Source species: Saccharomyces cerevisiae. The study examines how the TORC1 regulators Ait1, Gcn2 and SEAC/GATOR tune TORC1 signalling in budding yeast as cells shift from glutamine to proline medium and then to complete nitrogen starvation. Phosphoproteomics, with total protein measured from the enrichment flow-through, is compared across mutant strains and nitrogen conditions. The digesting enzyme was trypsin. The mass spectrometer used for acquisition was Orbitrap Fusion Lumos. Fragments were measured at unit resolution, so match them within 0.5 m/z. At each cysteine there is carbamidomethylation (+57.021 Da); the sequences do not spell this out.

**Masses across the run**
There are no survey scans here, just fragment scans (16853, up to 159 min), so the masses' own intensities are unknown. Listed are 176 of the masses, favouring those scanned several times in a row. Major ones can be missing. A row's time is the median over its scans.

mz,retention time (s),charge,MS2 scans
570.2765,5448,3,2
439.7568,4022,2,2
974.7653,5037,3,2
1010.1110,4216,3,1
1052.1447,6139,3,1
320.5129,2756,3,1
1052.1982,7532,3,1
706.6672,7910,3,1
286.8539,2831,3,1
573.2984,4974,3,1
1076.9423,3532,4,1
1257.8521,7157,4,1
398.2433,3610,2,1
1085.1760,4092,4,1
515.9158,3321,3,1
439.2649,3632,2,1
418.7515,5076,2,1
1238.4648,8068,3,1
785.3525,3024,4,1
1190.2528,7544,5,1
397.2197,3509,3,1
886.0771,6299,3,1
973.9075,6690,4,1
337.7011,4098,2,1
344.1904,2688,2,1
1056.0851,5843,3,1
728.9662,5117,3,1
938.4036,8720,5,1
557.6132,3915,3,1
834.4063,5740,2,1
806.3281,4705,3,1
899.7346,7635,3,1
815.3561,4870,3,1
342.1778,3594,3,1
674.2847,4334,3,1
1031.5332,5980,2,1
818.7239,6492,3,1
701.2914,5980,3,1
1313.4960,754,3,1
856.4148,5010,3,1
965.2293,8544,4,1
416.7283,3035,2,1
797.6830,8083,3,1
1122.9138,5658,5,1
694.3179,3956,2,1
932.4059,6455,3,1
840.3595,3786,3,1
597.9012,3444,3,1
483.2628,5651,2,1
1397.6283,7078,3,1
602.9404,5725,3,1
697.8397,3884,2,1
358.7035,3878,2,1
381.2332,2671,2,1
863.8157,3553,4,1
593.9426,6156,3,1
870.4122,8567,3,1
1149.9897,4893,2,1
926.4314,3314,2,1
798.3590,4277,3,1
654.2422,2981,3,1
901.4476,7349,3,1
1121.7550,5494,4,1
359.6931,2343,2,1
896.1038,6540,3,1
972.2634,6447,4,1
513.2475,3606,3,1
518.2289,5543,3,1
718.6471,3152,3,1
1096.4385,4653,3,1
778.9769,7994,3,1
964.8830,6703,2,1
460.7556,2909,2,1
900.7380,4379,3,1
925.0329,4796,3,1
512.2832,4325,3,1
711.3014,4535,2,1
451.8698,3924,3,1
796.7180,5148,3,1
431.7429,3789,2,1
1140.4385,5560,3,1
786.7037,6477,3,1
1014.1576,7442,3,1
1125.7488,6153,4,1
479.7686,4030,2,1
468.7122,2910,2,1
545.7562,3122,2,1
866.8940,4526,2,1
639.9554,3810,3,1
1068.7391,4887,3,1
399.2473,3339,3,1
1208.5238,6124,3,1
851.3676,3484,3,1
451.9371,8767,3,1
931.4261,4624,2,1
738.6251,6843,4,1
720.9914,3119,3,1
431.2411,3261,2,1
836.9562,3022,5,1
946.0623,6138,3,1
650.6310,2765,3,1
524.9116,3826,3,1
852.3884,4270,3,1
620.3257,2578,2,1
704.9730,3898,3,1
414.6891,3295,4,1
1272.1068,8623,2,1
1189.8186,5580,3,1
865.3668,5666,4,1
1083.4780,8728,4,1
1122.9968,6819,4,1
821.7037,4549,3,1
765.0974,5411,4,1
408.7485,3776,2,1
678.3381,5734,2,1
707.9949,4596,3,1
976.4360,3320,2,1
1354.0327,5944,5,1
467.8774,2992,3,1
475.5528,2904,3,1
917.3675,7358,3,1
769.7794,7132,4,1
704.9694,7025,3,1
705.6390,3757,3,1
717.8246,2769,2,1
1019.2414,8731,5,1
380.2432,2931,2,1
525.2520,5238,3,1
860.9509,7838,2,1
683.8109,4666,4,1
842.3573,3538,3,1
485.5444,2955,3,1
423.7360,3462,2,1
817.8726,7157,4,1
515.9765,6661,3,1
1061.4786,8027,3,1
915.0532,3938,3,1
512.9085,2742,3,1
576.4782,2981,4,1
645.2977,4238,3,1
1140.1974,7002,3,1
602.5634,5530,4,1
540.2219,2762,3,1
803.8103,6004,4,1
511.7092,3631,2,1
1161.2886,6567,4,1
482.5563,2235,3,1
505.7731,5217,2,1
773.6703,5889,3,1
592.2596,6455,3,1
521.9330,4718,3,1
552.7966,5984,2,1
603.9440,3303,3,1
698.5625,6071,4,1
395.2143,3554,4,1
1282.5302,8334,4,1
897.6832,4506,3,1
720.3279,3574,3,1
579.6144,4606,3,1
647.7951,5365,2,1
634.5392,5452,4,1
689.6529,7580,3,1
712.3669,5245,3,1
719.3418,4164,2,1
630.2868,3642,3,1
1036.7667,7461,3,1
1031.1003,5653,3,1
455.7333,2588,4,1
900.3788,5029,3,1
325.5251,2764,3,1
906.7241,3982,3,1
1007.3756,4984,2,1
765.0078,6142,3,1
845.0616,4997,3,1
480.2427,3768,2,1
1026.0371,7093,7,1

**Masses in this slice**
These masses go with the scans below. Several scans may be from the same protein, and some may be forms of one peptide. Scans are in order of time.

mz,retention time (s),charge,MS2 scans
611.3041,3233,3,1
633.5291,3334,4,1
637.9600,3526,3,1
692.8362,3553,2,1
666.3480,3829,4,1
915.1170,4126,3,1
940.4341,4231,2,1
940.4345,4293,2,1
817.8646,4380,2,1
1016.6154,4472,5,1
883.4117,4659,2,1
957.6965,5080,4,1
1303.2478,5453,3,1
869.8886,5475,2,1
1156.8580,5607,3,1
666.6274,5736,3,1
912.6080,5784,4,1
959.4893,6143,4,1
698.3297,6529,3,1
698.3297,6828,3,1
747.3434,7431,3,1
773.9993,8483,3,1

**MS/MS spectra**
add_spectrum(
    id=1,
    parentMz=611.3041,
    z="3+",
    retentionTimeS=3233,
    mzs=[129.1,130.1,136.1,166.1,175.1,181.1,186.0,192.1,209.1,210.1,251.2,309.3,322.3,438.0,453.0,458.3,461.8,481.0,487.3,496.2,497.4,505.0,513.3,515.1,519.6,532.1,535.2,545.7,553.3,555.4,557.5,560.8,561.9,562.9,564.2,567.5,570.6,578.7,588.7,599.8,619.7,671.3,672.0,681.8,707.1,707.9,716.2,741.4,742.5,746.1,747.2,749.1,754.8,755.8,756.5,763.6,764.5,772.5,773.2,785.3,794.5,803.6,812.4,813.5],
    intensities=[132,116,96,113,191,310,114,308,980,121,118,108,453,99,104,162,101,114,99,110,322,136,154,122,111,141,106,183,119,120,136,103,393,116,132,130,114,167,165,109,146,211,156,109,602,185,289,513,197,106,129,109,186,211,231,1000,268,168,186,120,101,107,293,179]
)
Interpretation: AHLASNSSRS[+79.9663]PSVSPVR
Probability: 80%
Also possible: AHLASNSS[+79.9663]RSPSVSPVR, probability 10%; AHLASNS[+79.9663]SRSPSVSPVR, probability 5%
Identified fragments (first sequence):
| m/z | ion |
|---|---|
| 175.1 | y1 |
| 181.1 | a2 |
| 209.1 | b2 |
| 322.3 | b3 |
| 458.3 | y4 |
| 497.4 | b10-H3PO4++ |
| 557.5 | y5 |
| 707.1 | y14-H3PO4++ |
| 741.4 | y7 |
| 742.5 | y7 13C |
| 755.8 | y14++ |
| 763.6 | y15-H3PO4++ |
| 812.4 | y15++ |

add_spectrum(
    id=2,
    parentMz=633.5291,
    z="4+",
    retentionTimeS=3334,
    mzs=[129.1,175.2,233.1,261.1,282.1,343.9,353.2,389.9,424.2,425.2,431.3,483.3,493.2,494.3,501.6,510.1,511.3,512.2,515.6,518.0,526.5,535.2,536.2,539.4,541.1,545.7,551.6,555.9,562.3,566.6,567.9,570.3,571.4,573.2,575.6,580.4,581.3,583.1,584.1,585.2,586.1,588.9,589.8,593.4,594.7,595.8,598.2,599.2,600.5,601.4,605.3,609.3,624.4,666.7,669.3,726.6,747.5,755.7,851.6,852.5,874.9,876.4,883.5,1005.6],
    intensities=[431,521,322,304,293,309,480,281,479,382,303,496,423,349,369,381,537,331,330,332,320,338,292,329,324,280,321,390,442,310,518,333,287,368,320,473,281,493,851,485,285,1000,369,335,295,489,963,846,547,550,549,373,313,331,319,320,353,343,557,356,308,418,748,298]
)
Interpretation: RPVASSAGS[+79.9663]ENNDHLDDM[+15.9949]NHLR
Probability: 98%
Also possible: n/a
Identified fragments:
| m/z | ion |
|---|---|
| 129.1 | a1 |
| 175.2 | y1 |
| 353.2 | b3 |
| 424.2 | b4 |
| 425.2 | y3 |
| 511.3 | b5 |
| 539.4 | y4 |
| 598.2 | b6 |
| 609.3 | prec-H3PO4++++ |
| 1005.6 | y18-H3PO4++ |

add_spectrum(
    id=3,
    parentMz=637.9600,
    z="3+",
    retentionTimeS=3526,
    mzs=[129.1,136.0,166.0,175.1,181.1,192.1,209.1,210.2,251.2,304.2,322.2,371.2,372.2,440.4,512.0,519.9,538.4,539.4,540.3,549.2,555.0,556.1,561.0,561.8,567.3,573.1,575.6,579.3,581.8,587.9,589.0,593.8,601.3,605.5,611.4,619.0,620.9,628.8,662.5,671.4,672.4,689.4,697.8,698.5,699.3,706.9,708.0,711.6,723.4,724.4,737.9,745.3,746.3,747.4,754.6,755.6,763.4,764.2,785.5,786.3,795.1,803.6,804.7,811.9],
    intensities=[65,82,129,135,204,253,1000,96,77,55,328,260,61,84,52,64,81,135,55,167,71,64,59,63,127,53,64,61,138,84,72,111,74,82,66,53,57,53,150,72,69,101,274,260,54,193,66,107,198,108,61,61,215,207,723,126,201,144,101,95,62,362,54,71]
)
Interpretation: AHLASNSSRS[+79.9663]PSVS[+79.9663]PVR
Probability: 75%
Also possible: AHLASNSS[+79.9663]RSPSVS[+79.9663]PVR, probability 15%
Identified fragments (first sequence):
| m/z | ion |
|---|---|
| 175.1 | y1 |
| 181.1 | a2 |
| 209.1 | b2 |
| 304.2 | b3-H2O |
| 322.2 | b3 |
| 371.2 | y3 |
| 372.2 | y3 13C |
| 440.4 | y4-H3PO4 or y11+++ |
| 538.4 | y4 |
| 539.4 | y5-H3PO4 |
| 540.3 | y5-H3PO4 13C |
| 567.3 | y10-H3PO4++ |
| 605.5 | prec-H3PO4+++ |
| 711.6 | y13-H3PO4++ |
| 723.4 | y7-H3PO4 |
| 803.6 | y15-H3PO4++ |

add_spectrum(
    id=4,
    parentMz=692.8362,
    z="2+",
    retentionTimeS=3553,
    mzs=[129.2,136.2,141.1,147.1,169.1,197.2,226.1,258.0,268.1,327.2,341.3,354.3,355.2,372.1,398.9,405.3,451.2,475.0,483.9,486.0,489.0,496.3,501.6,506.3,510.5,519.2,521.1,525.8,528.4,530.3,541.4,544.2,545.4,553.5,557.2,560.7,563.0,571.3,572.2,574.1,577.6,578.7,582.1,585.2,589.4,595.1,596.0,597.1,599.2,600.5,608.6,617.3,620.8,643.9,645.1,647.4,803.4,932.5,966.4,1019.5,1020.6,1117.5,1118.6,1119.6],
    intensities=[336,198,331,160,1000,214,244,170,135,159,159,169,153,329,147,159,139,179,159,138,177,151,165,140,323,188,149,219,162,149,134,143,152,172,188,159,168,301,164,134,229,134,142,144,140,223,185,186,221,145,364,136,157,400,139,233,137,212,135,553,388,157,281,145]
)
Interpretation: APVSESQS[+79.9663]FPKK
Probability: 70%
Also possible: APVSES[+79.9663]QSFPKK, probability 25%
Identified fragments (first sequence):
| m/z | ion |
|---|---|
| 129.2 | y1-H2O |
| 141.1 | a2 |
| 147.1 | y1 |
| 169.1 | b2 |
| 268.1 | b3 |
| 327.2 | a4 |
| 354.3 | y3-H2O |
| 372.1 | y3 |
| 451.2 | y7++ |
| 510.5 | y9-H3PO4++ |
| 519.2 | y4 |
| 571.3 | b6 |
| 608.6 | y10++ or y11-H3PO4++ |
| 643.9 | prec-H3PO4++ |
| 803.4 | y7-H3PO4 |
| 932.5 | y8-H3PO4 |
| 1019.5 | y9-H3PO4 |
| 1020.6 | y9-H3PO4 13C |
| 1117.5 | y9 |
| 1118.6 | y10-H3PO4 |
| 1119.6 | y10-H3PO4 13C |

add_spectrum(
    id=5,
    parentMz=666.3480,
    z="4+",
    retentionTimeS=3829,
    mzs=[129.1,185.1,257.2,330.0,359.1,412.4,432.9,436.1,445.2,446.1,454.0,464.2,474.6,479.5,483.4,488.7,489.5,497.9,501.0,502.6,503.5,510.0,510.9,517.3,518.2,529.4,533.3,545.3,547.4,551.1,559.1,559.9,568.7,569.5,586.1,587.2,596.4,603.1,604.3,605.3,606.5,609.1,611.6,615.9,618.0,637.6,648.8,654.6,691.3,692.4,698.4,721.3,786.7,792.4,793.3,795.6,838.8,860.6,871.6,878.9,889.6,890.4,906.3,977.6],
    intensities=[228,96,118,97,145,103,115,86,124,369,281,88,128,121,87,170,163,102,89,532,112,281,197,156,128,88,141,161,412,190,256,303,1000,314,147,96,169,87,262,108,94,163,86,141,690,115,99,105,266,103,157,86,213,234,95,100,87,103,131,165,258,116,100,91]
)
Interpretation: KKPSITKLPASSS[+79.9663]PSPSPTSSASPSR
Probability: 35%
Also possible: KKPSITKLPASSSPS[+79.9663]PSPTSSASPSR, probability 15%; KKPS[+79.9663]ITKLPASSSPSPSPTSSASPSR, probability 15%; KKPSITKLPAS[+79.9663]SSPSPSPTSSASPSR, probability 10%
Identified fragments (first sequence):
| m/z | ion |
|---|---|
| 129.1 | b2++ |
| 257.2 | b2 |
| 359.1 | y3 |
| 445.2 | y9++ |
| 446.1 | y4 |
| 517.3 | y5 |
| 604.3 | y6 |
| 605.3 | y6 13C |
| 654.6 | b13-H3PO4++ or b20-H3PO4+++ |
| 691.3 | y7 |
| 692.4 | y7 13C |
| 792.4 | y8 |
| 793.3 | y8 13C |
| 795.6 | b15++ |
| 889.6 | y9 |
| 890.4 | y9 13C |
| 977.6 | b19-H2O++ |

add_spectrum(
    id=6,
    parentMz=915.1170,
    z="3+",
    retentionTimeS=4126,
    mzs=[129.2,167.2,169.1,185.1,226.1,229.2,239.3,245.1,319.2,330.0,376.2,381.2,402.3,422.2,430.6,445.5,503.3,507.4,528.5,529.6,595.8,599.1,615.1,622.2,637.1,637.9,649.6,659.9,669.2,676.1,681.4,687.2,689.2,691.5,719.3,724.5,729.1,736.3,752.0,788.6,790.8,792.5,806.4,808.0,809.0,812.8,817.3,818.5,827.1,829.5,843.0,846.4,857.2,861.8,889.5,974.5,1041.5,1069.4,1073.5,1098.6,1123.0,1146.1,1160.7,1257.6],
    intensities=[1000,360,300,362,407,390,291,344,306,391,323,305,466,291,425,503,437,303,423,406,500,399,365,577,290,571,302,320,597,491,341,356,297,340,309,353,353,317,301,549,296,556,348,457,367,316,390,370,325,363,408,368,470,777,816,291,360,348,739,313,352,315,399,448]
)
Interpretation: KKPS[+79.9663]ITKLPASSS[+79.9663]PSPSPTSSASPSR via the M+1 peak
Probability: 15%
Also possible: KKPS[+79.9663]ITKLPASSSPS[+79.9663]PSPTSSASPSR via the M+1 peak, probability 15%; KKPSIT[+79.9663]KLPASSS[+79.9663]PSPSPTSSASPSR via the M+1 peak, probability 10%; KKPSIT[+79.9663]KLPASSSPS[+79.9663]PSPTSSASPSR via the M+1 peak, probability 10%
Identified fragments (first sequence):
| m/z | ion |
|---|---|
| 129.2 | b2++ |
| 229.2 | a2 |
| 239.3 | b2-H2O |
| 659.9 | b12++ |
| 691.5 | y7 |
| 790.8 | y16-H2O++ |
| 792.5 | y8 |
| 889.5 | y9 |
| 1073.5 | y11 |
| 1160.7 | y12 |
| 1257.6 | y13 |

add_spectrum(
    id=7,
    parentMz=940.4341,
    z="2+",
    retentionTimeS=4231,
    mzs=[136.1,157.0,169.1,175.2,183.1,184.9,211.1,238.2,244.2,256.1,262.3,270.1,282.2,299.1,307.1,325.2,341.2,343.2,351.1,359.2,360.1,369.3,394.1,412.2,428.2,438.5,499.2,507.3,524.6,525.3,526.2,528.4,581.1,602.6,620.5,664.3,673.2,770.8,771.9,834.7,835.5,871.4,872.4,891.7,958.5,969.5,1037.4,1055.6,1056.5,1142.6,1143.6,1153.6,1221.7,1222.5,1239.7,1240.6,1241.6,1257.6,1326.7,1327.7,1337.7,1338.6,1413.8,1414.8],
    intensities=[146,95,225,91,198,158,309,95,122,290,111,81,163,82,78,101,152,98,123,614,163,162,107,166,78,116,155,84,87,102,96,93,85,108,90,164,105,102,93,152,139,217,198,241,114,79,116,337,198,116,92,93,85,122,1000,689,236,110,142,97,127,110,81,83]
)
Interpretation: LPASSSPSPSPTSSAS[+79.9663]PSR
Probability: 95%
Also possible: n/a
Identified fragments:
| m/z | ion |
|---|---|
| 175.2 | y1 |
| 183.1 | a2 |
| 211.1 | b2 |
| 244.2 | y2-H2O |
| 262.3 | y2 |
| 282.2 | b3 |
| 359.2 | y3 |
| 360.1 | y3 13C |
| 369.3 | b4 |
| 499.2 | y5-H3PO4 |
| 525.3 | b6-H2O |
| 526.2 | y4 |
| 528.4 | y11-H3PO4++ |
| 871.4 | y9-H3PO4 |
| 872.4 | y8 |
| 891.7 | prec-H3PO4++ |
| 958.5 | y10-H3PO4 |
| 969.5 | y9 |
| 1055.6 | y11-H3PO4 |
| 1056.5 | y10 |
| 1142.6 | y12-H3PO4 |
| 1143.6 | y12-H3PO4 13C |
| 1153.6 | y11 |
| 1239.7 | y13-H3PO4 |
| 1240.6 | y12 |
| 1241.6 | y12 13C |
| 1326.7 | y14-H3PO4 or a15 |
| 1337.7 | y13 |
| 1338.6 | y13 13C |
| 1413.8 | y15-H3PO4 |
| 1414.8 | y15-H3PO4 13C |

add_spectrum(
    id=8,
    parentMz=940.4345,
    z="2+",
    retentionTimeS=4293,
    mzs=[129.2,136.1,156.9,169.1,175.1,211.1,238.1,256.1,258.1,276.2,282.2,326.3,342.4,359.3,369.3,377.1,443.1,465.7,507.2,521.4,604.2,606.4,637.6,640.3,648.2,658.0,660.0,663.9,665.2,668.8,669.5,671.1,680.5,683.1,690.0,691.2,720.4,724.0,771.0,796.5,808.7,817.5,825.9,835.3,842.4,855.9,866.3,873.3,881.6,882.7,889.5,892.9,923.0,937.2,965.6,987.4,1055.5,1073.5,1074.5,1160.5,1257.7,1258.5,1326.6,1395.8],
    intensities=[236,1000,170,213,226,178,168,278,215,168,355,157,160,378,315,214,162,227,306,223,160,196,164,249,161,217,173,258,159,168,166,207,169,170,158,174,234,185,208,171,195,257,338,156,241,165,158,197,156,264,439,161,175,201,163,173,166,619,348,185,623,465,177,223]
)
The same precursor as scan 7. A modification may sit on another residue here, which would move the fragments between the two sites. Recurring here: scan 7's b2, b3, b4, y1 and y3.
Interpretation: LPASSS[+79.9663]PSPSPTSSASPSR
Probability: 85%
Also possible: LPASS[+79.9663]SPSPSPTSSASPSR, probability 5%
Identified fragments (first sequence):
| m/z | ion |
|---|---|
| 175.1 | y1 |
| 211.1 | b2 |
| 282.2 | b3 |
| 359.3 | y3 |
| 369.3 | b4 |
| 604.2 | y6 |
| 663.9 | y14-H3PO4++ |
| 691.2 | y7 |
| 720.4 | b7 |
| 889.5 | y9 |
| 1073.5 | y11 |
| 1074.5 | y11 13C |
| 1160.5 | y12 |
| 1257.7 | y13 |
| 1258.5 | y13 13C |
| 1326.6 | y14-H3PO4 |

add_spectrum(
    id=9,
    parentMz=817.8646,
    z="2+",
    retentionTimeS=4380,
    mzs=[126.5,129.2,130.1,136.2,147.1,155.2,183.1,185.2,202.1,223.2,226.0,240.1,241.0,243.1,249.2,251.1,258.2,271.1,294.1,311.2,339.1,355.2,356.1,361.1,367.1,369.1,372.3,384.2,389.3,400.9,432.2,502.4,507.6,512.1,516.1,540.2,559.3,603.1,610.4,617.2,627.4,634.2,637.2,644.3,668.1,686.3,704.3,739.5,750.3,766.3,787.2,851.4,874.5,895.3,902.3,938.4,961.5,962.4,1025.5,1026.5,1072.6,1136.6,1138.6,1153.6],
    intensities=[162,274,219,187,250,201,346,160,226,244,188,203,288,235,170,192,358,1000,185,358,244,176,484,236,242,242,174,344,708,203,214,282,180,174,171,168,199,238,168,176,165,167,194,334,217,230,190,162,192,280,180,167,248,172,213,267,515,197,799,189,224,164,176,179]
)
Interpretation: SNS[+79.9663]LQSSTM[+15.9949]TLNQK
Probability: 90%
Also possible: S[+79.9663]NSLQSSTM[+15.9949]TLNQK, probability 10%
Identified fragments (first sequence):
| m/z | ion |
|---|---|
| 129.2 | y1-H2O |
| 147.1 | y1 |
| 202.1 | b2 |
| 258.2 | y2-NH3 |
| 271.1 | b3-H3PO4 |
| 369.1 | b3 |
| 372.3 | y3-NH3 |
| 384.2 | b4-H3PO4 |
| 389.3 | y3 |
| 502.4 | y4 |
| 686.3 | b7-H3PO4 |
| 750.3 | y6 |
| 766.3 | b7-H2O |
| 851.4 | y7 |
| 938.4 | y8 |
| 1025.5 | y9 |
| 1026.5 | y9 13C |
| 1136.6 | y10-NH3 |
| 1153.6 | y10 |

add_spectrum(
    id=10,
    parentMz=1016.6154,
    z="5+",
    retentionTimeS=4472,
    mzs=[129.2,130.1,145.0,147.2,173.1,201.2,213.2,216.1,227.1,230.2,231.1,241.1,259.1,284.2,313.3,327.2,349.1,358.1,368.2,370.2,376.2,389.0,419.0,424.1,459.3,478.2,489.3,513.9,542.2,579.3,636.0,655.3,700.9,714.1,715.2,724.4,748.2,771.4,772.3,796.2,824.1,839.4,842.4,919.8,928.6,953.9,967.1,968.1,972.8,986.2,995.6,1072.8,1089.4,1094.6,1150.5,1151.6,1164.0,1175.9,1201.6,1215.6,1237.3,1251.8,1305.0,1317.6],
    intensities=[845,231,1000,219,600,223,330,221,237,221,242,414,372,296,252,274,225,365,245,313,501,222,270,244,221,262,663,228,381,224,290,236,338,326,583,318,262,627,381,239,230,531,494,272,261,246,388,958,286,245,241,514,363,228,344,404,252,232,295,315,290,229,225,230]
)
Interpretation: unassigned

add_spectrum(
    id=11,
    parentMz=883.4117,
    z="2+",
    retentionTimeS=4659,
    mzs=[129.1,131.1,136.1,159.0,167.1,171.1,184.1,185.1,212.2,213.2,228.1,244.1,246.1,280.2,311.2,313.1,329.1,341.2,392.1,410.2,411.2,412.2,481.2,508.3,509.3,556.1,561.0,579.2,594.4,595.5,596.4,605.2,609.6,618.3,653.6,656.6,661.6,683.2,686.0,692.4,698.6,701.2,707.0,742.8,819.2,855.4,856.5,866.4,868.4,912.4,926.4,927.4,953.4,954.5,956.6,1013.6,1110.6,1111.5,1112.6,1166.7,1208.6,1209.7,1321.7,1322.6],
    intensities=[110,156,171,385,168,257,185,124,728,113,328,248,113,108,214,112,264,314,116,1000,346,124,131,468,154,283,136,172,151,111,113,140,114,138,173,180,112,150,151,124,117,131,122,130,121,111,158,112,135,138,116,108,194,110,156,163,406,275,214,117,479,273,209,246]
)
Interpretation: SASTPNPSASSSLAPS[+79.9663]PK
Probability: 99%
Also possible: n/a
Identified fragments:
| m/z | ion |
|---|---|
| 129.1 | y1-H2O |
| 131.1 | a2 |
| 159.0 | b2 |
| 228.1 | b3-H2O |
| 244.1 | y2 |
| 246.1 | b3 |
| 313.1 | y3-H3PO4 |
| 329.1 | b4-H2O |
| 410.2 | y4-H3PO4 |
| 411.2 | y3 |
| 412.2 | y3 13C |
| 481.2 | y5-H3PO4 |
| 508.3 | y4 |
| 509.3 | y4 13C |
| 579.2 | y5 |
| 594.4 | y6-H3PO4 |
| 692.4 | y6 |
| 855.4 | y9-H3PO4 |
| 866.4 | y8 |
| 953.4 | y9 |
| 954.5 | y9 13C |
| 1013.6 | y11-H3PO4 |
| 1110.6 | y12-H3PO4 |
| 1111.5 | y11 |
| 1112.6 | y11 13C |
| 1208.6 | y12 |
| 1209.7 | y12 13C |
| 1321.7 | y14-H3PO4 |
| 1322.6 | y13 |

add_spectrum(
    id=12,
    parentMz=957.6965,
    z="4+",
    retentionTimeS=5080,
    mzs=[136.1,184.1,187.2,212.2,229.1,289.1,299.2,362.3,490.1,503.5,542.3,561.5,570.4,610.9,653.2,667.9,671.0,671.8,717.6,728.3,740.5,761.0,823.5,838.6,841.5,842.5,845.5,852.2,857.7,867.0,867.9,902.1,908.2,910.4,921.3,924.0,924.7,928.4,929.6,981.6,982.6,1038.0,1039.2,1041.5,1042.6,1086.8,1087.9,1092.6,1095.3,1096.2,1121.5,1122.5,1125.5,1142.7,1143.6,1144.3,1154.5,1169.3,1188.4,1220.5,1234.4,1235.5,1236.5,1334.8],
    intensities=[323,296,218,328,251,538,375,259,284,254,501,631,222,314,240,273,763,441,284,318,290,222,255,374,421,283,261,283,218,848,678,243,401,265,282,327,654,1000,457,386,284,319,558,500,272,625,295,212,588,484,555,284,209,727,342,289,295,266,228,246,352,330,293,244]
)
Interpretation: TTRNS[+79.9663]PDSISIPNSGANHGNENQNVTISTSYQNTK via the M+1 peak
Probability: 65%
Also possible: T[+79.9663]TRNSPDSISIPNSGANHGNENQNVTISTSYQNTK via the M+1 peak, probability 15%; TT[+79.9663]RNSPDSISIPNSGANHGNENQNVTISTSYQNTK via the M+1 peak, probability 5%
Identified fragments (first sequence):
| m/z | ion |
|---|---|
| 136.1 | imm(Y) |
| 362.3 | y3 |
| 490.1 | y4 |
| 542.3 | b5-H3PO4 |
| 570.4 | b10++ |
| 653.2 | y5 |
| 740.5 | y6 |
| 823.5 | y7-H2O |
| 841.5 | y7 |
| 842.5 | y7 13C |
| 852.2 | b7 |
| 910.4 | y8-H2O |
| 921.3 | b8-H2O or y16++ |
| 928.4 | y8 |
| 929.6 | y8 13C |
| 1041.5 | y9 |
| 1042.6 | y9 13C |
| 1121.5 | b10-H2O |
| 1122.5 | b10-H2O 13C |
| 1125.5 | y10-NH3 |
| 1142.7 | y10 |
| 1143.6 | y10 13C |
| 1154.5 | b11-H3PO4 |

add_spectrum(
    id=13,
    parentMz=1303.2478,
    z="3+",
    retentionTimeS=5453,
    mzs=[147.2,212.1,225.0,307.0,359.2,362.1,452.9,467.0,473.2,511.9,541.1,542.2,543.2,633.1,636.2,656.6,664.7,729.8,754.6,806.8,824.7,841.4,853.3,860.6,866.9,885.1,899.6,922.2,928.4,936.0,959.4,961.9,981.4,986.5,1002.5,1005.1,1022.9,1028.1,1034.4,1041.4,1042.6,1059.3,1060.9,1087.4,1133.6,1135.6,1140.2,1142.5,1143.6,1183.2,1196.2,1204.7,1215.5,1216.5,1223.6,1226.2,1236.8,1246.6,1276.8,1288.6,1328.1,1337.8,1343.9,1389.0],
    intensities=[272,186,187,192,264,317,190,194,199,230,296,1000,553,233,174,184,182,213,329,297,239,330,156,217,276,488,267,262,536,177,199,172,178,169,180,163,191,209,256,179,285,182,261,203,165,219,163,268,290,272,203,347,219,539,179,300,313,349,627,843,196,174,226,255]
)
Interpretation: TTRNS[+79.9663]PDSIS[+79.9663]IPNSGANHGNENQNVTISTSYQNTK via the M+1 peak
Probability: 20%
Also possible: TTRNS[+79.9663]PDS[+79.9663]ISIPNSGANHGNENQNVTISTSYQNTK via the M+1 peak, probability 15%; TTRNS[+79.9663]PDSISIPNS[+79.9663]GANHGNENQNVTISTSYQNTK via the M+1 peak, probability 15%; TTRNS[+79.9663]PDSISIPNSGANHGNENQNVT[+79.9663]ISTSYQNTK via the M+1 peak, probability 5%
Identified fragments (first sequence):
| m/z | ion |
|---|---|
| 147.2 | y1 |
| 359.2 | b3 |
| 362.1 | y3 |
| 473.2 | b4 |
| 542.2 | b5-H3PO4 |
| 841.4 | y7 |
| 928.4 | y8 |
| 1041.4 | y9 |
| 1142.5 | y10 |
| 1223.6 | y11-H2O |
| 1236.8 | y34-H3PO4+++ |
| 1276.8 | b23++ |
| 1288.6 | y24++ |

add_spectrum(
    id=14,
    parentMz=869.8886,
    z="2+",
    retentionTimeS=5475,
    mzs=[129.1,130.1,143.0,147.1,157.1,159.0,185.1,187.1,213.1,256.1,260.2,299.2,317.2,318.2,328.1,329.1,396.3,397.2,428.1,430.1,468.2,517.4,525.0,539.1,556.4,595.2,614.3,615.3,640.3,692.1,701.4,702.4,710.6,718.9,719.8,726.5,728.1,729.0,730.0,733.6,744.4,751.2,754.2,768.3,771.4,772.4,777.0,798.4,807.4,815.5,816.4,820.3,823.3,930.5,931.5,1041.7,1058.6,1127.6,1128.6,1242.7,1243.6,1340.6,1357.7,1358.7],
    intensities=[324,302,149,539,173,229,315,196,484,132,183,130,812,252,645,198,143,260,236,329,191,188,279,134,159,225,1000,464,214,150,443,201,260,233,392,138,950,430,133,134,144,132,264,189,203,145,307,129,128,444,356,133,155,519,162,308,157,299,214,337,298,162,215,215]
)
Interpretation: VSPDDS[+79.9663]QDNSPSLGIK
Probability: 85%
Also possible: VS[+79.9663]PDDSQDNSPSLGIK, probability 15%
Identified fragments (first sequence):
| m/z | ion |
|---|---|
| 129.1 | y1-H2O |
| 147.1 | y1 |
| 159.0 | a2 |
| 187.1 | b2 |
| 256.1 | a3 |
| 260.2 | y2 |
| 299.2 | y3-H2O |
| 317.2 | y3 |
| 430.1 | y4 |
| 517.4 | y5 |
| 614.3 | y6 |
| 615.3 | y6 13C |
| 701.4 | y7 |
| 702.4 | y7 13C |
| 728.1 | y14-H3PO4++ or y13++ |
| 771.4 | y15-H3PO4++ |
| 777.0 | y14++ |
| 798.4 | y8-NH3 |
| 815.5 | y8 |
| 820.3 | y15++ |
| 930.5 | y9 |
| 931.5 | y9 13C |
| 1058.6 | y10 |
| 1127.6 | y11-H3PO4 |
| 1128.6 | y11-H3PO4 13C |
| 1242.7 | y12-H3PO4 |
| 1243.6 | y12-H3PO4 13C |
| 1340.6 | y12 |
| 1357.7 | y13-H3PO4 |
| 1358.7 | y13-H3PO4 13C |

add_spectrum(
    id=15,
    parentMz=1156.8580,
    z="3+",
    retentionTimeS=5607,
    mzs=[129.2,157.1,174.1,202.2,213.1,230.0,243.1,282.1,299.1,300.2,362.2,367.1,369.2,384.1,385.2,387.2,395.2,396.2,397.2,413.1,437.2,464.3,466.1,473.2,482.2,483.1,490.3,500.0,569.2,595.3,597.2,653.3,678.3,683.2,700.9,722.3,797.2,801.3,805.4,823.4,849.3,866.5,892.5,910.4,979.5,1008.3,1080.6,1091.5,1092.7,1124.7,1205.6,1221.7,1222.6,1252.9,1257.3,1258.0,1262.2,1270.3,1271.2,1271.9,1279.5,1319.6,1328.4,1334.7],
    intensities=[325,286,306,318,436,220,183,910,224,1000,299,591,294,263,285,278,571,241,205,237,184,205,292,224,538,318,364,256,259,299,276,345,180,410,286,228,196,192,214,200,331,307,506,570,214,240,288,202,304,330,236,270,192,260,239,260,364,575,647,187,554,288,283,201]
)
Interpretation: NSPDSISIPNSGANHGNENQNVTISTS[+79.9663]YQNTK
Probability: 50%
Also possible: NSPDSISIPNSGANHGNENQNVTIST[+79.9663]SYQNTK, probability 25%; NSPDSISIPNSGANHGNENQNVTIS[+79.9663]TSYQNTK, probability 15%
Identified fragments (first sequence):
| m/z | ion |
|---|---|
| 129.2 | y1-H2O |
| 174.1 | a2 |
| 202.2 | b2 |
| 282.1 | b3-NH3 |
| 299.1 | b3 |
| 362.2 | y3 |
| 473.2 | y4-NH3 or a5 |
| 490.3 | y4 |
| 597.2 | b6-NH3 |
| 653.3 | y5 |
| 722.3 | y6-H3PO4 |
| 910.4 | y8-H3PO4 |
| 1008.3 | y8 |
| 1205.6 | y10-NH3 |
| 1279.5 | y23++ |
| 1328.4 | y24++ |

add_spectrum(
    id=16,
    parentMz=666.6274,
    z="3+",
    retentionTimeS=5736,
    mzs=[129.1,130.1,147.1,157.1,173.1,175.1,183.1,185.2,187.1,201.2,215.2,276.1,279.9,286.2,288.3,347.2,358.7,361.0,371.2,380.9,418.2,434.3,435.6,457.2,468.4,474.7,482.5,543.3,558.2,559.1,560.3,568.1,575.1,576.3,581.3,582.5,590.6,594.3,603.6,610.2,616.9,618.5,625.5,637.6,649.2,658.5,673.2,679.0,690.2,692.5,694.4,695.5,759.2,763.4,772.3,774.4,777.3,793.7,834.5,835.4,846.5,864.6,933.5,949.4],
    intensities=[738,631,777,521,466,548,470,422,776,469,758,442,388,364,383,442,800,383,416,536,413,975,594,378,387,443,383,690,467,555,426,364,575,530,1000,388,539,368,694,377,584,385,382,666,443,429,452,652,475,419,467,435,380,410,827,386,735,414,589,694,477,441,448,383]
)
Interpretation: SDDRESSSSNAS[+79.9663]LFSSIK via the M+1 peak
Probability: 55%
Also possible: SDDRESSSS[+79.9663]NASLFSSIK via the M+1 peak, probability 20%; SDDRESSS[+79.9663]SNASLFSSIK via the M+1 peak, probability 10%
Identified fragments (first sequence):
| m/z | ion |
|---|---|
| 129.1 | y1-H2O |
| 147.1 | y1 |
| 175.1 | a2 |
| 347.2 | y3 |
| 434.3 | y4 |
| 581.3 | y5 |
| 582.5 | y5 13C |
| 690.2 | b6 |
| 694.4 | y6 |
| 763.4 | y7-H3PO4 |
| 777.3 | b7 |
| 834.5 | y8-H3PO4 |

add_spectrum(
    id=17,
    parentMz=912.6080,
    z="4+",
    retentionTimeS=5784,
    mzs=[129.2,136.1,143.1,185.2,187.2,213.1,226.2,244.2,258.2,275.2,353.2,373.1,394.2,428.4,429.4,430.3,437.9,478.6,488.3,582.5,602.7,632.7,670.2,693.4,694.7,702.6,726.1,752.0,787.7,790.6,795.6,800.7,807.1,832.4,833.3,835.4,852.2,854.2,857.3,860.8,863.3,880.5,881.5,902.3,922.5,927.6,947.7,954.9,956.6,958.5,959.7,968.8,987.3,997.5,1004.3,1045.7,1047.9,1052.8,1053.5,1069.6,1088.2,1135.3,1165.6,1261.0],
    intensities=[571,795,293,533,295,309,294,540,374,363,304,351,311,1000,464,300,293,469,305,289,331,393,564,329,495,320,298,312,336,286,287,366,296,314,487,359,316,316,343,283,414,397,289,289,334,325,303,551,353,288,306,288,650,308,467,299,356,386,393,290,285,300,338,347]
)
Interpretation: AADQADESS[+79.9663]PLLS[+79.9663]PSNS[+79.9663]NHPS[+79.9663]EHPQQDLNNK
Probability: 15%
Also possible: AADQADESS[+79.9663]PLLS[+79.9663]PS[+79.9663]NSNHPS[+79.9663]EHPQQDLNNK, probability 10%; AADQADES[+79.9663]SPLLS[+79.9663]PSNS[+79.9663]NHPS[+79.9663]EHPQQDLNNK, probability 5%
Identified fragments (first sequence):
| m/z | ion |
|---|---|
| 129.2 | y1-H2O |
| 143.1 | b2 |
| 258.2 | b3 |
| 488.3 | y4 |
| 956.6 | y8 |
| 1053.5 | y17++ |
| 1088.2 | y27+++ |
| 1135.3 | b30-H3PO4+++ |
| 1165.6 | b11 |

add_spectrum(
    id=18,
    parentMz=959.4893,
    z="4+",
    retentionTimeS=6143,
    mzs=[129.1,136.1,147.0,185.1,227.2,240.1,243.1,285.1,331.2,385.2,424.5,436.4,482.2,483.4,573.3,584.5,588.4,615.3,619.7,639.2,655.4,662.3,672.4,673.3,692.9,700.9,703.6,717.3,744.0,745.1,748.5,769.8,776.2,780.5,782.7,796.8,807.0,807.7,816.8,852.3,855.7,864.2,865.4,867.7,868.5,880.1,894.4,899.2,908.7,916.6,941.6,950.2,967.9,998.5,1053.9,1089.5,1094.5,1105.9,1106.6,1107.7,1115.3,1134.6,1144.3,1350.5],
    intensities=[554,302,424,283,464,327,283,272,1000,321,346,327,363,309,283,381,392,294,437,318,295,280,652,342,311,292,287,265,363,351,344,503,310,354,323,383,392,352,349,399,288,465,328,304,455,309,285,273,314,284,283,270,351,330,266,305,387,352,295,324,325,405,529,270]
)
Interpretation: no peptide assigned

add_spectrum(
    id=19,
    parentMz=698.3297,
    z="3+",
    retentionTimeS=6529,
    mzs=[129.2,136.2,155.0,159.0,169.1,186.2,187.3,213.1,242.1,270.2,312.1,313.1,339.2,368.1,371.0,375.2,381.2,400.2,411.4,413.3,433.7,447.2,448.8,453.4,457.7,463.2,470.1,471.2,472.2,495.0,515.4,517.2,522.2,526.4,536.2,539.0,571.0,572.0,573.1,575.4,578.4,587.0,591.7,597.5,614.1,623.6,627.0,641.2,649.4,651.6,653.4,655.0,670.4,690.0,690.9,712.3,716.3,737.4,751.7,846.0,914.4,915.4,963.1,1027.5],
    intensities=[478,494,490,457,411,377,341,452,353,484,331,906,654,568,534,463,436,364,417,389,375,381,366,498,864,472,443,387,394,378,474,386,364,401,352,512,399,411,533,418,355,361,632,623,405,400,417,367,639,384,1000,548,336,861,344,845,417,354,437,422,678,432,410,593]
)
Interpretation: S[+79.9663]LSAEEQQLLSDHAELSR
Probability: 70%
Also possible: SLS[+79.9663]AEEQQLLSDHAELSR, probability 25%
Identified fragments (first sequence):
| m/z | ion |
|---|---|
| 368.1 | b3 |
| 375.2 | y3 |
| 571.0 | y10++ |
| 575.4 | y5 |
| 712.3 | y6 |
| 914.4 | y8 |
| 915.4 | y8 13C |
| 1027.5 | y9 |

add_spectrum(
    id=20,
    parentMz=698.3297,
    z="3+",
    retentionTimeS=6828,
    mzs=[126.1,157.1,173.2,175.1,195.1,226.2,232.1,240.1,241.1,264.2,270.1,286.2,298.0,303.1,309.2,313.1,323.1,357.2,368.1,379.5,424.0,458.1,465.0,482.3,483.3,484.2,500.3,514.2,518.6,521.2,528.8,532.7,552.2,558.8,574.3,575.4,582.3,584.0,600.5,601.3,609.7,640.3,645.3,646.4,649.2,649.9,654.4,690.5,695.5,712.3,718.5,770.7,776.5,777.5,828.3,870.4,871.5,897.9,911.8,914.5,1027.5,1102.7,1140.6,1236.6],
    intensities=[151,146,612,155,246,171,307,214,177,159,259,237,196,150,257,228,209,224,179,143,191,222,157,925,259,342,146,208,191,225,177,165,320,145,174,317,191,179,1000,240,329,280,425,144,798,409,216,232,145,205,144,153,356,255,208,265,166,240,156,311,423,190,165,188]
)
Interpretation: SLS[+79.9663]AEEQQLLSDHAELSR
Probability: 70%
Also possible: S[+79.9663]LSAEEQQLLSDHAELSR, probability 30%
Identified fragments (first sequence):
| m/z | ion |
|---|---|
| 157.1 | y1-H2O |
| 173.2 | a2 |
| 175.1 | y1 |
| 270.1 | b3-H3PO4 |
| 368.1 | b3 |
| 514.2 | y9++ |
| 575.4 | y5 |
| 695.5 | y6-NH3 |
| 712.3 | y6 |
| 828.3 | y14++ |
| 897.9 | y16-H3PO4++ |
| 914.5 | y8 |
| 1027.5 | y9 |
| 1140.6 | y10 |

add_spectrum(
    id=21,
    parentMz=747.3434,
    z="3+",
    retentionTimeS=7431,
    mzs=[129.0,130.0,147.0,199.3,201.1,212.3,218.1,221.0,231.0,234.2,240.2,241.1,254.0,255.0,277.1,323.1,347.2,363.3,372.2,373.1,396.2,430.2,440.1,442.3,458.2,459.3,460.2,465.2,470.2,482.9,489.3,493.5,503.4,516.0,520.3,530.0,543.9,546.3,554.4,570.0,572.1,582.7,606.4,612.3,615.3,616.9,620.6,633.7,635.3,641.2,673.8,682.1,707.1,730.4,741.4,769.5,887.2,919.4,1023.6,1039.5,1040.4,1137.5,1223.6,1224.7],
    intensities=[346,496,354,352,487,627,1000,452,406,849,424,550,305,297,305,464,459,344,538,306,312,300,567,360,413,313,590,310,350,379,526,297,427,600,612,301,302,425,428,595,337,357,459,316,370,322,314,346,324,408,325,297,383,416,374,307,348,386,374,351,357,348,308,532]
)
Interpretation: GCLTFEPNPSPNSS[+79.9663]PDLLSK
Probability: 85%
Also possible: n/a
Identified fragments:
| m/z | ion |
|---|---|
| 147.0 | y1 |
| 218.1 | b2 |
| 234.2 | y2 |
| 347.2 | y3 |
| 460.2 | y4 |
| 919.4 | b8 |
| 1040.4 | y9 |
| 1137.5 | y10 |
| 1224.7 | y11 |

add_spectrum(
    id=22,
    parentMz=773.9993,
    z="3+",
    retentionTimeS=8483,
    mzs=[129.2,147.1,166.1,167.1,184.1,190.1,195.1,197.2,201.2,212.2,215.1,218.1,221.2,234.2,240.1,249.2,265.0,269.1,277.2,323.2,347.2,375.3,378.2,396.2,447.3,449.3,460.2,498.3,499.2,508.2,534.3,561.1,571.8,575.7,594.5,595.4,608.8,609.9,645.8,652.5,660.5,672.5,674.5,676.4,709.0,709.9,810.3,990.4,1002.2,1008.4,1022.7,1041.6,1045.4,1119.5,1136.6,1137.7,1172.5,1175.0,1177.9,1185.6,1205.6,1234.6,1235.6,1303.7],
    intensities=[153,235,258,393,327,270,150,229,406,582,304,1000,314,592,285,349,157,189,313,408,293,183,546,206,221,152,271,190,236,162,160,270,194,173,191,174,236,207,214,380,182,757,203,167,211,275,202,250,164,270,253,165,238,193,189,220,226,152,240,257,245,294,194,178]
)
Against scan 21, this peptide measures about 79.97 Da heavier. Shared peaks include that scan's b2, y1, y2, y3 and y10.
Interpretation: GCLTFEPNPS[+79.9663]PNSS[+79.9663]PDLLSK
Probability: 70%
Also possible: GCLTFEPNPS[+79.9663]PNS[+79.9663]SPDLLSK, probability 10%; GCLTFEPNPSPNS[+79.9663]S[+79.9663]PDLLSK, probability 10%; GCLT[+79.9663]FEPNPSPNSS[+79.9663]PDLLSK, probability 5%
Identified fragments (first sequence):
| m/z | ion |
|---|---|
| 129.2 | y1-H2O |
| 147.1 | y1 |
| 190.1 | a2 |
| 218.1 | b2 |
| 234.2 | y2 |
| 347.2 | y3 |
| 652.5 | y12-H3PO4++ or y11++ |
| 672.5 | y6 |
| 1137.7 | y10 |

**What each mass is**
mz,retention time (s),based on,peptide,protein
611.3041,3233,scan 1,AHLASNSSRS[+79.9663]PSVSPVR (site uncertain),GIP4
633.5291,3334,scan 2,RPVASSAGS[+79.9663]ENNDHLDDM[+15.9949]NHLR,IVY1
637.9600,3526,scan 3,AHLASNSSRS[+79.9663]PSVS[+79.9663]PVR (site uncertain),GIP4
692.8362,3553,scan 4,APVSESQS[+79.9663]FPKK (site uncertain),LCB4
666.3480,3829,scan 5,KKPSITKLPASSS[+79.9663]PSPSPTSSASPSR (only a guess),"GIP4, if the peptide is right"
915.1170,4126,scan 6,KKPS[+79.9663]ITKLPASSS[+79.9663]PSPSPTSSASPSR via the M+1 peak (only a guess),"GIP4, if the peptide is right"
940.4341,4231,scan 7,LPASSSPSPSPTSSAS[+79.9663]PSR,GIP4
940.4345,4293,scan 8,LPASSS[+79.9663]PSPSPTSSASPSR (site uncertain),GIP4
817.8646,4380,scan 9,SNS[+79.9663]LQSSTM[+15.9949]TLNQK (site uncertain),GIP4
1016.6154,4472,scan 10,unknown,-
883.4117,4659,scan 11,SASTPNPSASSSLAPS[+79.9663]PK,GIP4
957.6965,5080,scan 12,TTRNS[+79.9663]PDSISIPNSGANHGNENQNVTISTSYQNTK via the M+1 peak (site uncertain),MAM3
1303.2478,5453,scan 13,TTRNS[+79.9663]PDSIS[+79.9663]IPNSGANHGNENQNVTISTSYQNTK via the M+1 peak (only a guess),"MAM3, if the peptide is right"
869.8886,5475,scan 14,VSPDDS[+79.9663]QDNSPSLGIK (site uncertain),LCB4
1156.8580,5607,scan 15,NSPDSISIPNSGANHGNENQNVTISTS[+79.9663]YQNTK (site uncertain),MAM3
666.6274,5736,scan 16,SDDRESSSSNAS[+79.9663]LFSSIK via the M+1 peak (site uncertain),MAM3
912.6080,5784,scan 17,AADQADESS[+79.9663]PLLS[+79.9663]PSNS[+79.9663]NHPS[+79.9663]EHPQQDLNNK (only a guess),"MAM3, if the peptide is right"
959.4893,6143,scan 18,unknown,-
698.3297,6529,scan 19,S[+79.9663]LSAEEQQLLSDHAELSR (site uncertain),MAM3
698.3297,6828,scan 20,SLS[+79.9663]AEEQQLLSDHAELSR (site uncertain),MAM3
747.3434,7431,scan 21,GCLTFEPNPSPNSS[+79.9663]PDLLSK,LCB4
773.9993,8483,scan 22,GCLTFEPNPS[+79.9663]PNSS[+79.9663]PDLLSK (site uncertain),LCB4

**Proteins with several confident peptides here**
- Scans 1, 3, 7, 8, 9 and 11: 4 peptides of GLC7-interacting protein 4 (GIP4, P39732). These scans cover residues 457-475, 488-504, 568-581 and 594-611 of its 760 residues. Scans 5 and 6 may belong here too.
- Scans 4, 14, 21 and 22: 3 peptides of Sphingoid long chain base kinase 4 (LCB4, Q12246). These scans cover residues 126-137, 149-164 and 442-461 of its 624 residues.
- Scans 12, 15, 16, 19 and 20: 4 peptides of Protein MAM3 (MAM3, Q12296). These scans cover residues 536-553, 574-608 and 652-669 of its 706 residues. Scans 13 and 17 may belong here too.